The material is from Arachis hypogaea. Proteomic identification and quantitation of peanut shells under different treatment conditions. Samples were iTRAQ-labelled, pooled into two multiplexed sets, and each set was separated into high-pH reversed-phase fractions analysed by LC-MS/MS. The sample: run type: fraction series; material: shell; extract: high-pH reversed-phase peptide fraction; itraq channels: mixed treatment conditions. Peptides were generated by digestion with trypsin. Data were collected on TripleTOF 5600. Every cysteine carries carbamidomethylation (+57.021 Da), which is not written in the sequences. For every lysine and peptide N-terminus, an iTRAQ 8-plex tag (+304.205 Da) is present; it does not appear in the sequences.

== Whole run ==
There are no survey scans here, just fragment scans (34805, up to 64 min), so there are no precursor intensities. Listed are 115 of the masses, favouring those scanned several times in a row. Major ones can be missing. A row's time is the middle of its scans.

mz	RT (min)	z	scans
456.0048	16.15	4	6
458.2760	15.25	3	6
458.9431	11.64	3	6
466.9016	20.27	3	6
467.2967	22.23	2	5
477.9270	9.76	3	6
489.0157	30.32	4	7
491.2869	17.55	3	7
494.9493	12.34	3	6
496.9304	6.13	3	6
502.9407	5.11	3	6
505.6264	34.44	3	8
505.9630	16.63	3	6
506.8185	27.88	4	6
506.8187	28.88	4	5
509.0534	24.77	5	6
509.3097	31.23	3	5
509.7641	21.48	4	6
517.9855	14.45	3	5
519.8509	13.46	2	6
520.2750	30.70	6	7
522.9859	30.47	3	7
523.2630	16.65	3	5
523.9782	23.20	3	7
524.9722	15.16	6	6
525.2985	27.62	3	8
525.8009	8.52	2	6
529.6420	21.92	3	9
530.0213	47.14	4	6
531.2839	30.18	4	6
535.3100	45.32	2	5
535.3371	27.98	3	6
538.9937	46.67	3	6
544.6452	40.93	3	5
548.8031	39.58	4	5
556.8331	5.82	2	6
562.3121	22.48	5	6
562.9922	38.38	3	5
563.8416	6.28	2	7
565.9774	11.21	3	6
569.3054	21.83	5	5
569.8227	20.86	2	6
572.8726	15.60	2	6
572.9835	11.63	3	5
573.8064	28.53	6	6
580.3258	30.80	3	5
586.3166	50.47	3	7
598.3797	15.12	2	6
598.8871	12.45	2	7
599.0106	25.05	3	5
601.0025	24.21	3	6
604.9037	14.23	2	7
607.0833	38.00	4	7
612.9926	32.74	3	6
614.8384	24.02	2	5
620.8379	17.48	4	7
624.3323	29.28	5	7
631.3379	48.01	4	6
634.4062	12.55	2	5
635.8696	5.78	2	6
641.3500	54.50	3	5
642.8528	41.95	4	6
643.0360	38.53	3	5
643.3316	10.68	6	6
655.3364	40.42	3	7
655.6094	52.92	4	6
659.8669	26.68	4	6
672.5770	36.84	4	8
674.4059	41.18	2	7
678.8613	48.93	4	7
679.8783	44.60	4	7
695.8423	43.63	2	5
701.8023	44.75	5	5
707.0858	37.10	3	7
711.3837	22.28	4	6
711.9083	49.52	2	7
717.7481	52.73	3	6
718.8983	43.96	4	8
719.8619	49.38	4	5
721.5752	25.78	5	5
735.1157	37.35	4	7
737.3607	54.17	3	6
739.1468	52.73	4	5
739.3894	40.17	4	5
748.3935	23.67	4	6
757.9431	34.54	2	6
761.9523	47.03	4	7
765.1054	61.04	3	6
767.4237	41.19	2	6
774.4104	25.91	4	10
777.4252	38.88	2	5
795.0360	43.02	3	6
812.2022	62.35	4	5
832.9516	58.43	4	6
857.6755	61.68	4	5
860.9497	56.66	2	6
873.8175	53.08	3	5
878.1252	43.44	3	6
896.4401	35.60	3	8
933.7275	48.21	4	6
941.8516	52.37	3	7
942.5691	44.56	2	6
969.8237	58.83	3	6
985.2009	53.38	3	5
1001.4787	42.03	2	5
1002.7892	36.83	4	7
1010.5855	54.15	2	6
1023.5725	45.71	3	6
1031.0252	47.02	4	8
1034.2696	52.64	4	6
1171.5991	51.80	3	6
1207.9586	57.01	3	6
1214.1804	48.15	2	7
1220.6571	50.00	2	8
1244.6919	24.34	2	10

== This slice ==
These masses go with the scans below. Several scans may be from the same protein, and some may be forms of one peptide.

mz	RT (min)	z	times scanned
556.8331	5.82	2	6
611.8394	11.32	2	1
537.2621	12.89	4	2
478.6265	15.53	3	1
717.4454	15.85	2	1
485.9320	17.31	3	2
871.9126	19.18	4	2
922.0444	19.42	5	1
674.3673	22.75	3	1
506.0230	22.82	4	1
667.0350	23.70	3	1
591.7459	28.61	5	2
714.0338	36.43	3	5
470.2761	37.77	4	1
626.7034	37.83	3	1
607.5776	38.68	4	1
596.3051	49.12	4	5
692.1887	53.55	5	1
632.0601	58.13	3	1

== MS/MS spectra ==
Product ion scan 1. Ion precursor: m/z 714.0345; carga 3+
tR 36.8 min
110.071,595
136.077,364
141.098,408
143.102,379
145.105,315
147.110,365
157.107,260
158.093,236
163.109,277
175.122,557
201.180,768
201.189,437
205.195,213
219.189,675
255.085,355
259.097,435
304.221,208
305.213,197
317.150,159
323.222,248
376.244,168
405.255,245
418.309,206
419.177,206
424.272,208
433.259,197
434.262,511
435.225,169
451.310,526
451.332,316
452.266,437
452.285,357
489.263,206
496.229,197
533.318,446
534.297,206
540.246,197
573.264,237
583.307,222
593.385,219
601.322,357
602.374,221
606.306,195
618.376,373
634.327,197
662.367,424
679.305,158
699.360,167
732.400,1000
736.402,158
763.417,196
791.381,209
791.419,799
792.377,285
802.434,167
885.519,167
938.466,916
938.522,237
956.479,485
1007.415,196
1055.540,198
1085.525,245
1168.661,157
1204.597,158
Candidate sequences:
1) EVEEFFVSHGTQSIAR - secure
From: Aminopeptidase (Ahy_A08g038721, A0A445BU74)
Interpreted peaks: y1 (175.122), y7 (732.400), y8^2 (435.225), y9 (956.479), y10 (1055.540), b1 (434.262), b2 (533.318), b3 (662.367), b4 (791.419), b5 (938.466), b6 (1085.525), y1-18 (157.107), y1-17 (158.093), immonium H (110.071)

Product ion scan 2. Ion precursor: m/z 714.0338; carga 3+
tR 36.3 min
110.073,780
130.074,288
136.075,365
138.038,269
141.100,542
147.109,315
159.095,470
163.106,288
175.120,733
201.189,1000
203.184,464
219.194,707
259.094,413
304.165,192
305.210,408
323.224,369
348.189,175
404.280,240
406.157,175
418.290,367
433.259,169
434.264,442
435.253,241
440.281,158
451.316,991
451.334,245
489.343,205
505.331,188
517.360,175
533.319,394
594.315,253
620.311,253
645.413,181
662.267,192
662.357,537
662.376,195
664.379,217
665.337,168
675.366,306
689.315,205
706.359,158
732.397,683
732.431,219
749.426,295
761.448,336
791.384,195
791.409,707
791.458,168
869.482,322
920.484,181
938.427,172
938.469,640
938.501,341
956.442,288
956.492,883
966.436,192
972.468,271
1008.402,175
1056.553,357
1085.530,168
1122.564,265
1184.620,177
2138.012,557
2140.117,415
Same precursor as scan 1 and at about the same time. The peaks in common include scan 1's b2, b3, b4, b5, b6, y1, y7 and y9.
Candidate sequences:
1) EVEEFFVSHGTQSIAR - probable
From: Aminopeptidase (Ahy_A08g038721, A0A445BU74)
Interpreted peaks: y1 (175.120), y6 (675.366), y7 (732.397), y9 (956.492), b2 (533.319), b3 (662.357), b4 (791.409), b5 (938.469), b6 (1085.530), b7 (1184.620), b5-18 (920.484), a2 (505.331), internal EEF (406.157), immonium H (110.073), whole tag (305.210)

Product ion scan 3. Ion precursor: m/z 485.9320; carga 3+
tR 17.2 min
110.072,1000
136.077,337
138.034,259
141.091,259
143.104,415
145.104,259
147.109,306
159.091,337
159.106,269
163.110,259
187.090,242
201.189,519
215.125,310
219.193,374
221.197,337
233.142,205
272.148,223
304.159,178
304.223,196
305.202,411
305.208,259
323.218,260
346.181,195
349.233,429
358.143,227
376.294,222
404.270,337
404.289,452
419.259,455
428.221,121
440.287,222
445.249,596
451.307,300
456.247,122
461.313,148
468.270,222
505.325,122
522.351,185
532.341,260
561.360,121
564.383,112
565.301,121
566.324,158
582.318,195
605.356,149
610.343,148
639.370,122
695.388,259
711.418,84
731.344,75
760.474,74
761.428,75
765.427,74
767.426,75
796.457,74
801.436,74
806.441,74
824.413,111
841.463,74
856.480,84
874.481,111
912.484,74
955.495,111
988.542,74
Candidate sequences:
1) VPMELHVGNR - favoured
From: Xaa-Pro dipeptidase (Ahy_B03g064700, A0A445A065), if the peptide is right
Interpreted peaks: y3 (346.181), y4 (445.249), y5 (582.318), y6 (695.388), y8 (955.495), b1 (404.289), b4 (761.428), y4-17 (428.221), y5-17 (565.301), y7-18 (806.441), b5-18 (856.480), a1 (376.294), immonium H (110.072)

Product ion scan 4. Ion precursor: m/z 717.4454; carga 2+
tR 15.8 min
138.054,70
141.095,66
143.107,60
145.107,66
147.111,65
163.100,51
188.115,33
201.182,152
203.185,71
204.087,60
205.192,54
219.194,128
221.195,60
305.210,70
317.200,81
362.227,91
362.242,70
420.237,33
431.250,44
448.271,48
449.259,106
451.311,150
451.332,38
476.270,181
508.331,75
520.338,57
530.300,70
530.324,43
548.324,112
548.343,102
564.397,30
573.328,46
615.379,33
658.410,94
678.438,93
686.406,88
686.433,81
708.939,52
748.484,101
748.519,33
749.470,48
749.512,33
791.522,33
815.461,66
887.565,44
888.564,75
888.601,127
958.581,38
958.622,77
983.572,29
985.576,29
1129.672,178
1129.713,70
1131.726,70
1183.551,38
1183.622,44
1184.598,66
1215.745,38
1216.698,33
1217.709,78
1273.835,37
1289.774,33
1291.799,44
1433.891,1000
Candidate sequences:
1) GNPIPSIK - uncertain
From: Uncharacterized protein (Ahy_A07g037359, A0A445CIH8), if the peptide is right
Interpreted peaks: y1 (451.311), y2 (564.397), y4 (748.484), y6 (958.622), b1 (362.227), b2 (476.270), b3 (573.328), b4 (686.406), b7 (983.572), a2 (448.271), a4 (658.410), precursor-17^2 (708.939), whole tag (305.210)

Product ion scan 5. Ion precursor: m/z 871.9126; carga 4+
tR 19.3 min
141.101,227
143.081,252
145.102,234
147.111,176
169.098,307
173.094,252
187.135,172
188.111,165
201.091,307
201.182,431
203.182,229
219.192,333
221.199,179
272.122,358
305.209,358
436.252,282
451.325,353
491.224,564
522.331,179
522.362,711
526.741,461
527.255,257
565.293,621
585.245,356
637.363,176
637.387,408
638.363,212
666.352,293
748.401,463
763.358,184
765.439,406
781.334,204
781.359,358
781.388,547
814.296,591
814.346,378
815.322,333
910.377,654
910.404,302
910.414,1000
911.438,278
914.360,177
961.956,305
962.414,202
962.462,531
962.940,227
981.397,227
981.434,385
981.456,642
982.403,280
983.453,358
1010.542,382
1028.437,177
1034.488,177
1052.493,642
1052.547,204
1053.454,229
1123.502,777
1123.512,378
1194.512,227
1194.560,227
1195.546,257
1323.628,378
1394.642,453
Candidate sequences:
1) METDEAAAAEAPAPPSSTDNDVNMQDAK - secure
From: Uncharacterized protein (Ahy_A07g037359, A0A445CIH8)
Interpreted peaks: y1 (451.325), y2 (522.362), y3 (637.387), y4 (765.439), y6 (1010.542), y15^2 (961.956), b1 (436.252), b2 (565.293), b3 (666.352), b4 (781.359), b5 (910.414), b6 (981.456), b7 (1052.493), b8 (1123.512), b9 (1194.560), b10 (1323.628), b11 (1394.642), y4-17 (748.401), b4-18 (763.358), b7-18 (1034.488), internal EAA (272.122), y15^2 isotope (962.462)

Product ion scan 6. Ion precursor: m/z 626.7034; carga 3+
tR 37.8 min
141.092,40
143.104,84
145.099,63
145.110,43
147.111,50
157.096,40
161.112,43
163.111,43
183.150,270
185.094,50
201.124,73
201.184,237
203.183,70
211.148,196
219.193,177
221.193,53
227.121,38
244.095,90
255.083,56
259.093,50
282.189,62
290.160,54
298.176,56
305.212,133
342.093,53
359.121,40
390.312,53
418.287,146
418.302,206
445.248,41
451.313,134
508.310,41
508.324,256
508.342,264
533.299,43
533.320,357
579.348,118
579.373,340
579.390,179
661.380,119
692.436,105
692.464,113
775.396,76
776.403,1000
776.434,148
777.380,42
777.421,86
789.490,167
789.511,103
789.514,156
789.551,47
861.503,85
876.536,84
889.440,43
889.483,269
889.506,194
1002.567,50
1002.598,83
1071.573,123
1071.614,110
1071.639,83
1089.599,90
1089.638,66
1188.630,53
Candidate sequences:
1) LDQDILSPLAGK - secure
From: Uncharacterized protein (Ahy_A05g022374, A0A445D0L3)
Interpreted peaks: y1 (451.313), y2 (508.342), y3 (579.373), y4 (692.464), y5 (789.514), y6 (876.536), b1 (418.302), b2 (533.320), b3 (661.380), b4 (776.403), b5 (889.483), b6 (1002.567), b7 (1089.599), b7-18 (1071.614), internal LS (201.124), internal LSP (298.176), whole tag (305.212)

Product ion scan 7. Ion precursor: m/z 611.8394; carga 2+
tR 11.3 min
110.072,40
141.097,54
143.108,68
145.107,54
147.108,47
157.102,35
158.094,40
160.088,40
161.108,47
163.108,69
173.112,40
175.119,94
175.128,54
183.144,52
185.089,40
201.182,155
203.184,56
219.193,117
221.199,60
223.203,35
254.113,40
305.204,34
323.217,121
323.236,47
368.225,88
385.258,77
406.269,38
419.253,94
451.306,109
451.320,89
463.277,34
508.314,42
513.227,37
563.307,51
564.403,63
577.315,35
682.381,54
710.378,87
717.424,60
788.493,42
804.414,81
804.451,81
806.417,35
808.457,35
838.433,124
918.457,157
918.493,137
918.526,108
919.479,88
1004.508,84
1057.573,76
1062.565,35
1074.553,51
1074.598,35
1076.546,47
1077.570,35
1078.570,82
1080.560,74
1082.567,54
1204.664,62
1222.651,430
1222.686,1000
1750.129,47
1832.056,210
Candidate sequences:
1) NSGFQPLR - probable
From: N-acyl-aliphatic-L-amino acid amidohydrolase (Ahy_A04g018980, A0A445DF26)
Interpreted peaks: y1 (175.119), y3 (385.258), b1 (419.253), b3 (563.307), b4 (710.378), b5 (838.433), y1-17 (158.094), y3-17 (368.225), b6-17 (918.457), a4 (682.381), precursor (1222.686)

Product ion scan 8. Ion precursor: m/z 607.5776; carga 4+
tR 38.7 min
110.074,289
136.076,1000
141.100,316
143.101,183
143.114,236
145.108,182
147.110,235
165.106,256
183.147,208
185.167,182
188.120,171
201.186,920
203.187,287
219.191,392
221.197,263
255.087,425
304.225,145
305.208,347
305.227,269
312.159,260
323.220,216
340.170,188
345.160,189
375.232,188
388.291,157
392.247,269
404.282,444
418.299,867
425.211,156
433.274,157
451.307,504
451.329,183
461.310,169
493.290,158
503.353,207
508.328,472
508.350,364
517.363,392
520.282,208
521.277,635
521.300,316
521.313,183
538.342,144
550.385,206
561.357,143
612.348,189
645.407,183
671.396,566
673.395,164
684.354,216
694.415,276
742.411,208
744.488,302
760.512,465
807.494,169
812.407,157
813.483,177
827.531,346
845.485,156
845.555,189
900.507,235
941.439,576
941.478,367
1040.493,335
Candidate sequences:
1) SEYQEVLVFQSAAYGK - secure
From: PABS domain-containing protein (Ahy_A08g038052, A0A445BSI1)
Interpreted peaks: y2 (508.350), y3 (671.396), y5 (813.483), y6 (900.507), b1 (392.247), b2 (521.277), b3 (684.354), b4 (812.407), b5 (941.439), a2 (493.290), immonium Y (136.076)

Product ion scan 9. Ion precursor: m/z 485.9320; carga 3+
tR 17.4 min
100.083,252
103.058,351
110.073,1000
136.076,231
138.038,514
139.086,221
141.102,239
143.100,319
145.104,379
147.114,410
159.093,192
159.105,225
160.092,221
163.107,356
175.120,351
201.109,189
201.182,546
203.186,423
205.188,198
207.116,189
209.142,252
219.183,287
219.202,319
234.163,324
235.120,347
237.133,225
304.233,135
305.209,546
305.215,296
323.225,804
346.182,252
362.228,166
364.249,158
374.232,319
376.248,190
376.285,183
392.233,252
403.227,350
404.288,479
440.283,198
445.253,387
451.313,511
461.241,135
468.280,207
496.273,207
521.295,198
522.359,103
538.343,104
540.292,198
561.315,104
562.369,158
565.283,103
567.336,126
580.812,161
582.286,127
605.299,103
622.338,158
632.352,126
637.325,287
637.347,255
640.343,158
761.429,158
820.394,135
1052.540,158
Candidate sequences:
1) VPMELHVGNR - uncertain
From: Xaa-Pro dipeptidase (Ahy_B03g064700, A0A445A065), if the peptide is right
Interpreted peaks: y1 (175.120), y3 (346.182), y4 (445.253), y9 (1052.540), b1 (404.288), b4 (761.429), y5-17 (565.283), b9-18^2 (632.352), a1 (376.285), immonium H (110.073), whole tag (305.215)

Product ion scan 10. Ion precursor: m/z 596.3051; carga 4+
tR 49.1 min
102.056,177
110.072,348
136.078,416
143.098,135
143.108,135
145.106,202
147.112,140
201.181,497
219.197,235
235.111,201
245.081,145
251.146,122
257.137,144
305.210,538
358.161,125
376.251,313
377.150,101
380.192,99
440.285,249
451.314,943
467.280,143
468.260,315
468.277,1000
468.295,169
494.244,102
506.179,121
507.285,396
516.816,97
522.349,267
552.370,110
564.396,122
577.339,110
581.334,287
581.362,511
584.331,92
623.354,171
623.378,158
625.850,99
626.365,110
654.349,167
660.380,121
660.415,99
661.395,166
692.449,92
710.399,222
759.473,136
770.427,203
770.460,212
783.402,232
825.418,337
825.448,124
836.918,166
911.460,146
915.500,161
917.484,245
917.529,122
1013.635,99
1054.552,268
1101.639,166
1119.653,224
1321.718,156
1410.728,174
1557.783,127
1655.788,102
Candidate sequences:
1) YLEDFNEIHFFGDK - secure
From: Phosphomannomutase (Ahy_A04g018356, A0A445DDG6)
Interpreted peaks: y1 (451.314), y3 (623.378), y4 (770.427), y6 (1054.552), y7^2 (584.331), y9 (1410.728), y10 (1557.783), y11^2 (836.918), b1 (468.277), b2 (581.362), b3 (710.399), b4 (825.418), y11-17 (1655.788), a1 (440.285), internal LED (358.161), internal EIH (380.192), immonium E (102.056), immonium H (110.072), immonium Y (136.078), whole tag (305.210)

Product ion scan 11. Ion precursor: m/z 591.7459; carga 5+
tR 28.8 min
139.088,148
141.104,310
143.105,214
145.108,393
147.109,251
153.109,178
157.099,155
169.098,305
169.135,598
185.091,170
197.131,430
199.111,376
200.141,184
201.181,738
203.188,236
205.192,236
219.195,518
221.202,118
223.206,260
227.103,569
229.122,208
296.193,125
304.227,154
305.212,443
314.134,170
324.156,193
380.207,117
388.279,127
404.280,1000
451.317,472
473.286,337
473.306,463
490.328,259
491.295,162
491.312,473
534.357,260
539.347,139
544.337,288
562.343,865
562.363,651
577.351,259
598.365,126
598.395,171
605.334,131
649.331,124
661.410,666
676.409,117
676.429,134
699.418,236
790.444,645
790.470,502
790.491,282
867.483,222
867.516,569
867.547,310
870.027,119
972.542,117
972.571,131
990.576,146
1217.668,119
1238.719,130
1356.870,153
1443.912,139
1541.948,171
Candidate sequences:
1) VSAVEISPEPVVSGKPATFK - secure
From: MD-2-related lipid-recognition domain-containing protein (Ahy_B03g067213, A0A445A645)
Interpreted peaks: y1 (451.317), y2 (598.395), y5 (867.516), y7 (1356.870), y11^2 (870.027), b1 (404.280), b2 (491.312), b3 (562.343), b4 (661.410), b5 (790.470), b7 (990.576), b2-18 (473.306), b3-18 (544.337), b7-18 (972.571), a3 (534.357), internal SPE (314.134), internal PEP (324.156), internal VSGK (676.429), whole tag (305.212)

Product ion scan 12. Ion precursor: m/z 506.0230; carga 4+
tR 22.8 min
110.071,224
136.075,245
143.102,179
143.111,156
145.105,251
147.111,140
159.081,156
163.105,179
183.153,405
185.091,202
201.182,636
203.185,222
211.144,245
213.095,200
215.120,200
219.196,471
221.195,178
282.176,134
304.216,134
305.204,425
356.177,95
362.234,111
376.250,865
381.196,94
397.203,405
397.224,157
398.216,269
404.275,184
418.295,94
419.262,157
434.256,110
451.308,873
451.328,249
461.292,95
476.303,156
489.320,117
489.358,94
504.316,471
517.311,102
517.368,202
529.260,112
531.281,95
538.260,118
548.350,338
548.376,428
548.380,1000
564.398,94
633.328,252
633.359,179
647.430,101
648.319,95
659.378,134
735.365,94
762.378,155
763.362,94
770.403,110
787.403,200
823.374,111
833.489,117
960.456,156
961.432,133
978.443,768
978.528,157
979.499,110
Candidate sequences:
1) AQEETDPLADVPK - secure
From: Tetratricopeptide SHNi-TPR domain-containing protein (Ahy_B05g079494, A0A444Z9Z3)
Interpreted peaks: y1 (451.328), y2 (548.376), y3 (647.430), y5 (833.489), b1 (376.250), b2 (504.316), b3 (633.359), b6-18 (960.456), b6-17 (961.432)

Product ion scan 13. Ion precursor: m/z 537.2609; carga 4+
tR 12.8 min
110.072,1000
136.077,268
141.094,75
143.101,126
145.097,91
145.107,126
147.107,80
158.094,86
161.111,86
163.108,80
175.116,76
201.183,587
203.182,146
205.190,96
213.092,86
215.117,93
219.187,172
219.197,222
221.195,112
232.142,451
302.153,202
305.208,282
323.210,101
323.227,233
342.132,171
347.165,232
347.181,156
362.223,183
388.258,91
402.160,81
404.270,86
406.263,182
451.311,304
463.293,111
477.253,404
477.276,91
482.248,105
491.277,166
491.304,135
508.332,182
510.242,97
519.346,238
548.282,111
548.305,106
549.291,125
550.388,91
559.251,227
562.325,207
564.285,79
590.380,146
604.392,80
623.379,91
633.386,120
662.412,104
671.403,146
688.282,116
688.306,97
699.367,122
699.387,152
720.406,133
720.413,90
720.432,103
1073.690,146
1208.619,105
Candidate sequences:
1) WAHHPFGAHIEPDN(+0.98)GR - secure
From: N-acyl-aliphatic-L-amino acid amidohydrolase (Ahy_A04g018980, A0A445DF26)
Interpreted peaks: y1 (175.116), y2 (232.142), y3 (347.165), y5 (559.251), y6 (688.282), b2 (562.325), b3 (699.387), b8 (1208.619), y1-17 (158.094), y2-17 (215.117), a1 (463.293), a3 (671.403), internal PFGAH (510.242), immonium H (110.072), whole tag (305.208)

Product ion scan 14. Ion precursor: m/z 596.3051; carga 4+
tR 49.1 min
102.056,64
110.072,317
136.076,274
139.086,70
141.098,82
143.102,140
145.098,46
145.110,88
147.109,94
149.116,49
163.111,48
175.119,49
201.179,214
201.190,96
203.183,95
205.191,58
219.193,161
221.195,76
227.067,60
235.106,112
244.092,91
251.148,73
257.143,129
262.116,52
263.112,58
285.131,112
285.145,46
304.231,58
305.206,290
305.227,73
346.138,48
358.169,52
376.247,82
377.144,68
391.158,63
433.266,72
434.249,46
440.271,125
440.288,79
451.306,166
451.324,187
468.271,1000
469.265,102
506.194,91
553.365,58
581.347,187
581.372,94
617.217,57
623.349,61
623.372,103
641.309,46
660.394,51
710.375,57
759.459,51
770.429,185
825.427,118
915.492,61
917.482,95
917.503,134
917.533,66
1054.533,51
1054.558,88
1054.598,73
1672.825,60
The same precursor as scan 10 and at about the same time. Recurring here: scan 10's b1, b4, y1, y3, y4 and y6.
Candidate sequences:
1) YLEDFNEIHFFGDK - secure
From: Phosphomannomutase (Ahy_A04g018356, A0A445DDG6)
Interpreted peaks: y1 (451.324), y3 (623.372), y4 (770.429), y5 (917.503), y6 (1054.558), y11 (1672.825), b1 (468.271), b4 (825.427), a1 (440.288), a2 (553.365), internal DFN (377.144), internal FNE (391.158), immonium E (102.056), immonium H (110.072), immonium Y (136.076)

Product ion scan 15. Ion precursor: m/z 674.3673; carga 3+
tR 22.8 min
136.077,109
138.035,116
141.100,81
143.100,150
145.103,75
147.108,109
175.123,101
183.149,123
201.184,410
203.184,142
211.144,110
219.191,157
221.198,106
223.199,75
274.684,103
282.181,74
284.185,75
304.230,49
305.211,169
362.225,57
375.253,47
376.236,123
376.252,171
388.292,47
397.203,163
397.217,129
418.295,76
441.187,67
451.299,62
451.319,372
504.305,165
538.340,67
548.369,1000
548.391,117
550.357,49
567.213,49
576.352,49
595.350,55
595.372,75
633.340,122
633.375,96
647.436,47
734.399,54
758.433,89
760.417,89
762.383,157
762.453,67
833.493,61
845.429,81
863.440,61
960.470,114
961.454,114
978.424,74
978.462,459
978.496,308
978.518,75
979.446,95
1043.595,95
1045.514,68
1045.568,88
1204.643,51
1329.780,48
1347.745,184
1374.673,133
The same neutral mass as scan 12, at another charge and at about the same time. Shared peaks include that scan's b1, b2, y1, y2, y3 and y5.
Candidate sequences:
1) AQEETDPLADVPK - secure
From: Tetratricopeptide SHNi-TPR domain-containing protein (Ahy_B05g079494, A0A444Z9Z3)
Interpreted peaks: y1 (451.319), y2 (548.369), y2^2 (274.684), y3 (647.436), y4 (762.453), y5 (833.493), b1 (376.252), b2 (504.305), b3 (633.340), b4 (762.383), b5 (863.440), b6 (978.462), b10 (1374.673), b5-18 (845.429), b6-18 (960.470), b6-17 (961.454), a4 (734.399), internal PLA (282.181), internal DPLA (397.203), whole tag (305.211)

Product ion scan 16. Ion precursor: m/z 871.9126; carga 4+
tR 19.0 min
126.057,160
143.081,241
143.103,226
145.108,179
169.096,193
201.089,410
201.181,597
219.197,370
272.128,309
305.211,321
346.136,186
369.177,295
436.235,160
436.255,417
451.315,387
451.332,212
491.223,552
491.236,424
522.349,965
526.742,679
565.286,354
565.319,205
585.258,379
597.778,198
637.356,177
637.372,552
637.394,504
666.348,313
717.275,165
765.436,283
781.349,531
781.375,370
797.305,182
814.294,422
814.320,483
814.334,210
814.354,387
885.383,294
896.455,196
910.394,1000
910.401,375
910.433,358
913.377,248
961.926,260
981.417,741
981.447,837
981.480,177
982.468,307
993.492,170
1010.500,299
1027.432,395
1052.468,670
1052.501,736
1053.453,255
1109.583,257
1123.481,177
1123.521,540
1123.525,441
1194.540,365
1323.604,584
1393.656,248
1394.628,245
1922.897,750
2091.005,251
Same precursor as scan 5 and at about the same time. Shared peaks include that scan's b8, b9, b10, b11, y1, y2, y3 and y4.
Candidate sequences:
1) METDEAAAAEAPAPPSSTDNDVNMQDAK - secure
From: Uncharacterized protein (Ahy_A07g037359, A0A445CIH8)
Interpreted peaks: y1 (451.315), y2 (522.349), y3 (637.372), y4 (765.436), y6 (1010.500), y7 (1109.583), y15 (1922.897), y17 (2091.005), b1 (436.255), b2 (565.286), b3 (666.348), b4 (781.375), b5 (910.401), b6 (981.447), b7 (1052.501), b8 (1123.525), b9 (1194.540), b10 (1323.604), b11 (1394.628), y6-17 (993.492), internal AEAP (369.177), whole tag (305.211)

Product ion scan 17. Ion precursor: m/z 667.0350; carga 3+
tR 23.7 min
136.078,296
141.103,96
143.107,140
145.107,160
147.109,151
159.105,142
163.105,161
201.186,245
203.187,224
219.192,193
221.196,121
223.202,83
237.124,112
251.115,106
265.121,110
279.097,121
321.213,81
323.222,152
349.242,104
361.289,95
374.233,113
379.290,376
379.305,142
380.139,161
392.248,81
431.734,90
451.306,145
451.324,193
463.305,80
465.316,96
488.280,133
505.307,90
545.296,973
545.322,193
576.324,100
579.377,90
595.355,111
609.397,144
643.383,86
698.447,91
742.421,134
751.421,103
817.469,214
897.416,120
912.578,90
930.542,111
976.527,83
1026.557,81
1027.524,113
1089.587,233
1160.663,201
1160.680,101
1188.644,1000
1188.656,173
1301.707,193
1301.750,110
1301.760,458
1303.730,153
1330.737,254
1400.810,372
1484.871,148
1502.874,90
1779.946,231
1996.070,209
Candidate sequences: no peptide assigned

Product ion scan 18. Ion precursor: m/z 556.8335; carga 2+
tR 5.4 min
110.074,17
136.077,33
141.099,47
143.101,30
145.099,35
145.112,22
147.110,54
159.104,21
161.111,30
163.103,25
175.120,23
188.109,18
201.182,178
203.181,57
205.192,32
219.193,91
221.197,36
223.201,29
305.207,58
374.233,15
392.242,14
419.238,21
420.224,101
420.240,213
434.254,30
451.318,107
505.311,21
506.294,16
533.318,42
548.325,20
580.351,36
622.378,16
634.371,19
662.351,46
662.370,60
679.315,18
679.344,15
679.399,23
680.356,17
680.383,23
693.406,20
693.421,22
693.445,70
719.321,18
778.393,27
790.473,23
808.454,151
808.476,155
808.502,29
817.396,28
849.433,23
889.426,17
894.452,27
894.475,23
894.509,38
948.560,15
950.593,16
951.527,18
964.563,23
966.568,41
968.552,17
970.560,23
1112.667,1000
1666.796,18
Candidate sequences: not identified

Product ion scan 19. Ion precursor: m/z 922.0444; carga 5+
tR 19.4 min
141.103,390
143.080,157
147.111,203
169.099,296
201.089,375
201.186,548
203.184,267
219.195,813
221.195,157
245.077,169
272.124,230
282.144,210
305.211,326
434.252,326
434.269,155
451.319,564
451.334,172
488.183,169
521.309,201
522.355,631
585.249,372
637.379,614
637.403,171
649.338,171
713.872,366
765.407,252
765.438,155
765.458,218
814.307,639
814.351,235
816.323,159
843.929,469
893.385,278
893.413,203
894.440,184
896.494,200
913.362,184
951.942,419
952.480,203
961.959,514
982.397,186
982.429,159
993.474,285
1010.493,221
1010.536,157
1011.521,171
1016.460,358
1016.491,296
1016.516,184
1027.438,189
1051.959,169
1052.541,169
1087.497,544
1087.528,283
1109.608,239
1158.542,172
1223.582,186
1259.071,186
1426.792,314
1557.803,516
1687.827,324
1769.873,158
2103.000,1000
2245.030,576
Relative to scan 5, the neutral mass is about 1121.56 Da heavier. The peaks in common include that scan's y1, y2, y3, y4, y6 and y15^2. Moved by the same mass: that scan's b1 to 1557.803 (b9 here), b6 to 2103.000 (b14 here).
Candidate sequences:
1) ESAGEDTKMETDEAAAAEAPAPPSSTDNDVNMQDAK - secure
From: Uncharacterized protein (Ahy_A07g037359, A0A445CIH8)
Interpreted peaks: y1 (451.319), y2 (522.355), y3 (637.379), y4 (765.438), y5 (896.494), y6 (1010.536), y7 (1109.608), y15^2 (961.959), b1 (434.252), b4 (649.338), b6 (893.413), b8^2 (713.872), b9 (1557.803), b10^2 (843.929), b11^2 (894.440), b13^2 (1016.491), b14 (2103.000), b15^2 (1087.528), b17^2 (1158.542), b11-18 (1769.873), internal EAA (272.124), internal PPS (282.144), internal PPSSTD (585.249), whole tag (305.211)

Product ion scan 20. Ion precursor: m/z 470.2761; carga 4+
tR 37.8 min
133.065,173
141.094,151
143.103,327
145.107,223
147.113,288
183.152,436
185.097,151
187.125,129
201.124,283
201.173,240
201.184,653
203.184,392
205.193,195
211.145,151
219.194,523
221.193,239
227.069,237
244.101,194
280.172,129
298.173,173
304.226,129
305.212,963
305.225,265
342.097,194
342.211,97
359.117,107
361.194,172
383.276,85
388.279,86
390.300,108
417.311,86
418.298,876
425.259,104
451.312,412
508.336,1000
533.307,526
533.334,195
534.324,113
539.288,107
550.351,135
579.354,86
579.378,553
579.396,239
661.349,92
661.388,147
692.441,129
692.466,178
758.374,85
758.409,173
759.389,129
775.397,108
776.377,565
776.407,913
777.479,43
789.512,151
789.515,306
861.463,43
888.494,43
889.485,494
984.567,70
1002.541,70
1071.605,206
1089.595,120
Same neutral mass as scan 6, at another charge and at about the same time. The peaks in common include that scan's b4, b5, b7, y1, y2, y3, y4 and y5.
Candidate sequences:
1) LDQDILSPLAGK - secure
From: Uncharacterized protein (Ahy_A05g022374, A0A445D0L3)
Interpreted peaks: y1 (451.312), y2 (508.336), y3 (579.378), y4 (692.466), y5 (789.515), b1 (418.298), b2 (533.334), b3 (661.388), b4 (776.407), b5 (889.485), b7 (1089.595), b4-18 (758.409), b4-17 (759.389), b6-18 (984.567), b7-18 (1071.605), a1 (390.300), whole tag (305.212)

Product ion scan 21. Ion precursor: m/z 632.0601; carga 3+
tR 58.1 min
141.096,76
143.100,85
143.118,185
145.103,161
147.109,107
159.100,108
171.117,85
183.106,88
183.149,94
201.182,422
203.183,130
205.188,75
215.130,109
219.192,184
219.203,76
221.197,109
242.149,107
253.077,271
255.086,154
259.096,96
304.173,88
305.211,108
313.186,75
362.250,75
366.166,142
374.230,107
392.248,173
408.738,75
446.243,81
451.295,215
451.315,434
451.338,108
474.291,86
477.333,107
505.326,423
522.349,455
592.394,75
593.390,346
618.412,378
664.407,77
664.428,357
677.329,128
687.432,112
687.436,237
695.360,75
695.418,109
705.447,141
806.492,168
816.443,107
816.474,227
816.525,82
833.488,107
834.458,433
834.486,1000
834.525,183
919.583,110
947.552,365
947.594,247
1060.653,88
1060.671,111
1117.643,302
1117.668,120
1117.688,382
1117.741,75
Candidate sequences:
1) SILSEILGIAAAK - secure
From: Tetratricopeptide SHNi-TPR domain-containing protein (Ahy_B05g079494, A0A444Z9Z3)
Interpreted peaks: y1 (451.315), y2 (522.349), y3 (593.390), y4 (664.428), y6 (834.525), b1 (392.248), b2 (505.326), b3 (618.412), b4 (705.447), b5 (834.486), b7 (1060.653), b8 (1117.668), b4-18 (687.436), b5-18 (816.474), a2 (477.333), a5 (806.492), precursor^2 (947.594), internal GIA (242.149), internal GIAA (313.186), whole tag (305.211)

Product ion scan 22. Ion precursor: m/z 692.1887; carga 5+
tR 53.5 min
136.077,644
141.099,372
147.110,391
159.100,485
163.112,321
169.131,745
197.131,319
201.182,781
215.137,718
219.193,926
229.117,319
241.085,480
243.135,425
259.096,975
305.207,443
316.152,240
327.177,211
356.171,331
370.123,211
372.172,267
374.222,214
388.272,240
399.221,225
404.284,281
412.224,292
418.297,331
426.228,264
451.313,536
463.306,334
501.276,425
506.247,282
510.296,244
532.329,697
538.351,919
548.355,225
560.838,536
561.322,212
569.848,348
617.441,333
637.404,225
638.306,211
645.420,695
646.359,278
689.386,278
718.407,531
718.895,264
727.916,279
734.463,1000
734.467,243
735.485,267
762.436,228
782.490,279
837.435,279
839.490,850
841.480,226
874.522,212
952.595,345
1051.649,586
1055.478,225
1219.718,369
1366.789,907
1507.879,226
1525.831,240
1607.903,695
Candidate sequences:
1) LNLHGIVSVESATLIEEEEIEIPVSK - probable
From: Uncharacterized protein (Ahy_A07g037359, A0A445CIH8)
Interpreted peaks: y1 (451.313), y2 (538.351), y3 (637.404), y4 (734.467), b1 (418.297), b2 (532.329), b3 (645.420), b4 (782.490), b5 (839.490), b6 (952.595), b7 (1051.649), b8^2 (569.848), b10 (1366.789), b8-18^2 (560.838), b8-17^2 (561.322), b9-18 (1219.718), b11-18^2 (718.407), b11-17^2 (718.895), b13-18 (1607.903), a3 (617.441), internal IEE (372.172)

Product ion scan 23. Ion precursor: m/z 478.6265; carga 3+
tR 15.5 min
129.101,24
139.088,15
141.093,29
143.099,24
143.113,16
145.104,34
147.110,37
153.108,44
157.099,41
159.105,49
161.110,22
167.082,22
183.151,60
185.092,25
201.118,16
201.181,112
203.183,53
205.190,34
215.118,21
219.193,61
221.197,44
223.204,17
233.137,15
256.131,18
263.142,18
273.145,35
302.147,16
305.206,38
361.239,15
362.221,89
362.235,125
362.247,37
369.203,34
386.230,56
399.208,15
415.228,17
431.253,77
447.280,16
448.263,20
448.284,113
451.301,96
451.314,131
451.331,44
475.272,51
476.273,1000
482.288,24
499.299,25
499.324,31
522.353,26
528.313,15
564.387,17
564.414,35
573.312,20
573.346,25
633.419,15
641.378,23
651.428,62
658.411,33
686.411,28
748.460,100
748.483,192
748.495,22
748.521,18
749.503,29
Candidate sequences:
1) GNPIPSIK - uncertain
From: Uncharacterized protein (Ahy_A07g037359, A0A445CIH8), if the peptide is right
Interpreted peaks: y1 (451.314), y3 (651.428), y4 (748.483), b1 (362.235), b2 (476.273), b4 (686.411), y3-18 (633.419), y7-17^2 (528.313), a2 (448.284), a4 (658.411), internal PS-18 (167.082), internal PS (185.092)

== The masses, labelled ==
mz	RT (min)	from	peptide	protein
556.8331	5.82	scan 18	unknown	-
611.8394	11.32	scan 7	NSGFQPLR	N-acyl-aliphatic-L-amino acid amidohydrolase (A0A445DF26)
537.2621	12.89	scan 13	WAHHPFGAHIEPDN(+0.98)GR	N-acyl-aliphatic-L-amino acid amidohydrolase (A0A445DF26)
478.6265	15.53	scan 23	GNPIPSIK (uncertain)	Uncharacterized protein (A0A445CIH8), if the peptide is right
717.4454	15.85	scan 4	GNPIPSIK (uncertain)	Uncharacterized protein (A0A445CIH8), if the peptide is right
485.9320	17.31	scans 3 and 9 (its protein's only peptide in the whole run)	VPMELHVGNR (uncertain)	Xaa-Pro dipeptidase (A0A445A065), if the peptide is right (rests on one peptide)
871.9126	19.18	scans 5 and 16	METDEAAAAEAPAPPSSTDNDVNMQDAK	Uncharacterized protein (A0A445CIH8)
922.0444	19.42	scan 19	ESAGEDTKMETDEAAAAEAPAPPSSTDNDVNMQDAK	Uncharacterized protein (A0A445CIH8)
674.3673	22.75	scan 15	AQEETDPLADVPK	Tetratricopeptide SHNi-TPR domain-containing protein (A0A444Z9Z3)
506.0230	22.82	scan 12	AQEETDPLADVPK	Tetratricopeptide SHNi-TPR domain-containing protein (A0A444Z9Z3)
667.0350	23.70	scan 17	unknown	-
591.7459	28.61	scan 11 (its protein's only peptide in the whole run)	VSAVEISPEPVVSGKPATFK	MD-2-related lipid-recognition domain-containing protein (A0A445A645) (rests on one peptide)
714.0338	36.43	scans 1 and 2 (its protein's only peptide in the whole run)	EVEEFFVSHGTQSIAR	Aminopeptidase (A0A445BU74) (rests on one peptide)
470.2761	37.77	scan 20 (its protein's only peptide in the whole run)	LDQDILSPLAGK	Uncharacterized protein (A0A445D0L3) (rests on one peptide)
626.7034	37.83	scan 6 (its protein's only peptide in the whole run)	LDQDILSPLAGK	Uncharacterized protein (A0A445D0L3) (rests on one peptide)
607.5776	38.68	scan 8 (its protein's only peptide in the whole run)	SEYQEVLVFQSAAYGK	PABS domain-containing protein (A0A445BSI1) (rests on one peptide)
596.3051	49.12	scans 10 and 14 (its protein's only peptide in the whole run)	YLEDFNEIHFFGDK	Phosphomannomutase (A0A445DDG6) (rests on one peptide)
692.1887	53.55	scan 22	LNLHGIVSVESATLIEEEEIEIPVSK	Uncharacterized protein (A0A445CIH8)
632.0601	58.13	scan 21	SILSEILGIAAAK	Tetratricopeptide SHNi-TPR domain-containing protein (A0A444Z9Z3)

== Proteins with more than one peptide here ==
- Scans 5, 16, 19 and 22: 3 peptides of Uncharacterized protein (Ahy_A07g037359, A0A445CIH8). These scans cover residues 486-547 of its 1769 residues. Scans 4 and 23 may belong here too.
- Scans 7 and 13: 2 peptides of N-acyl-aliphatic-L-amino acid amidohydrolase (Ahy_A04g018980, A0A445DF26). These scans cover residues 117-132 and 157-164 of its 456 residues.
- Scans 12, 15 and 21: 2 peptides of Tetratricopeptide SHNi-TPR domain-containing protein (Ahy_B05g079494, A0A444Z9Z3). These scans cover residues 135-147 and 462-474 of its 556 residues.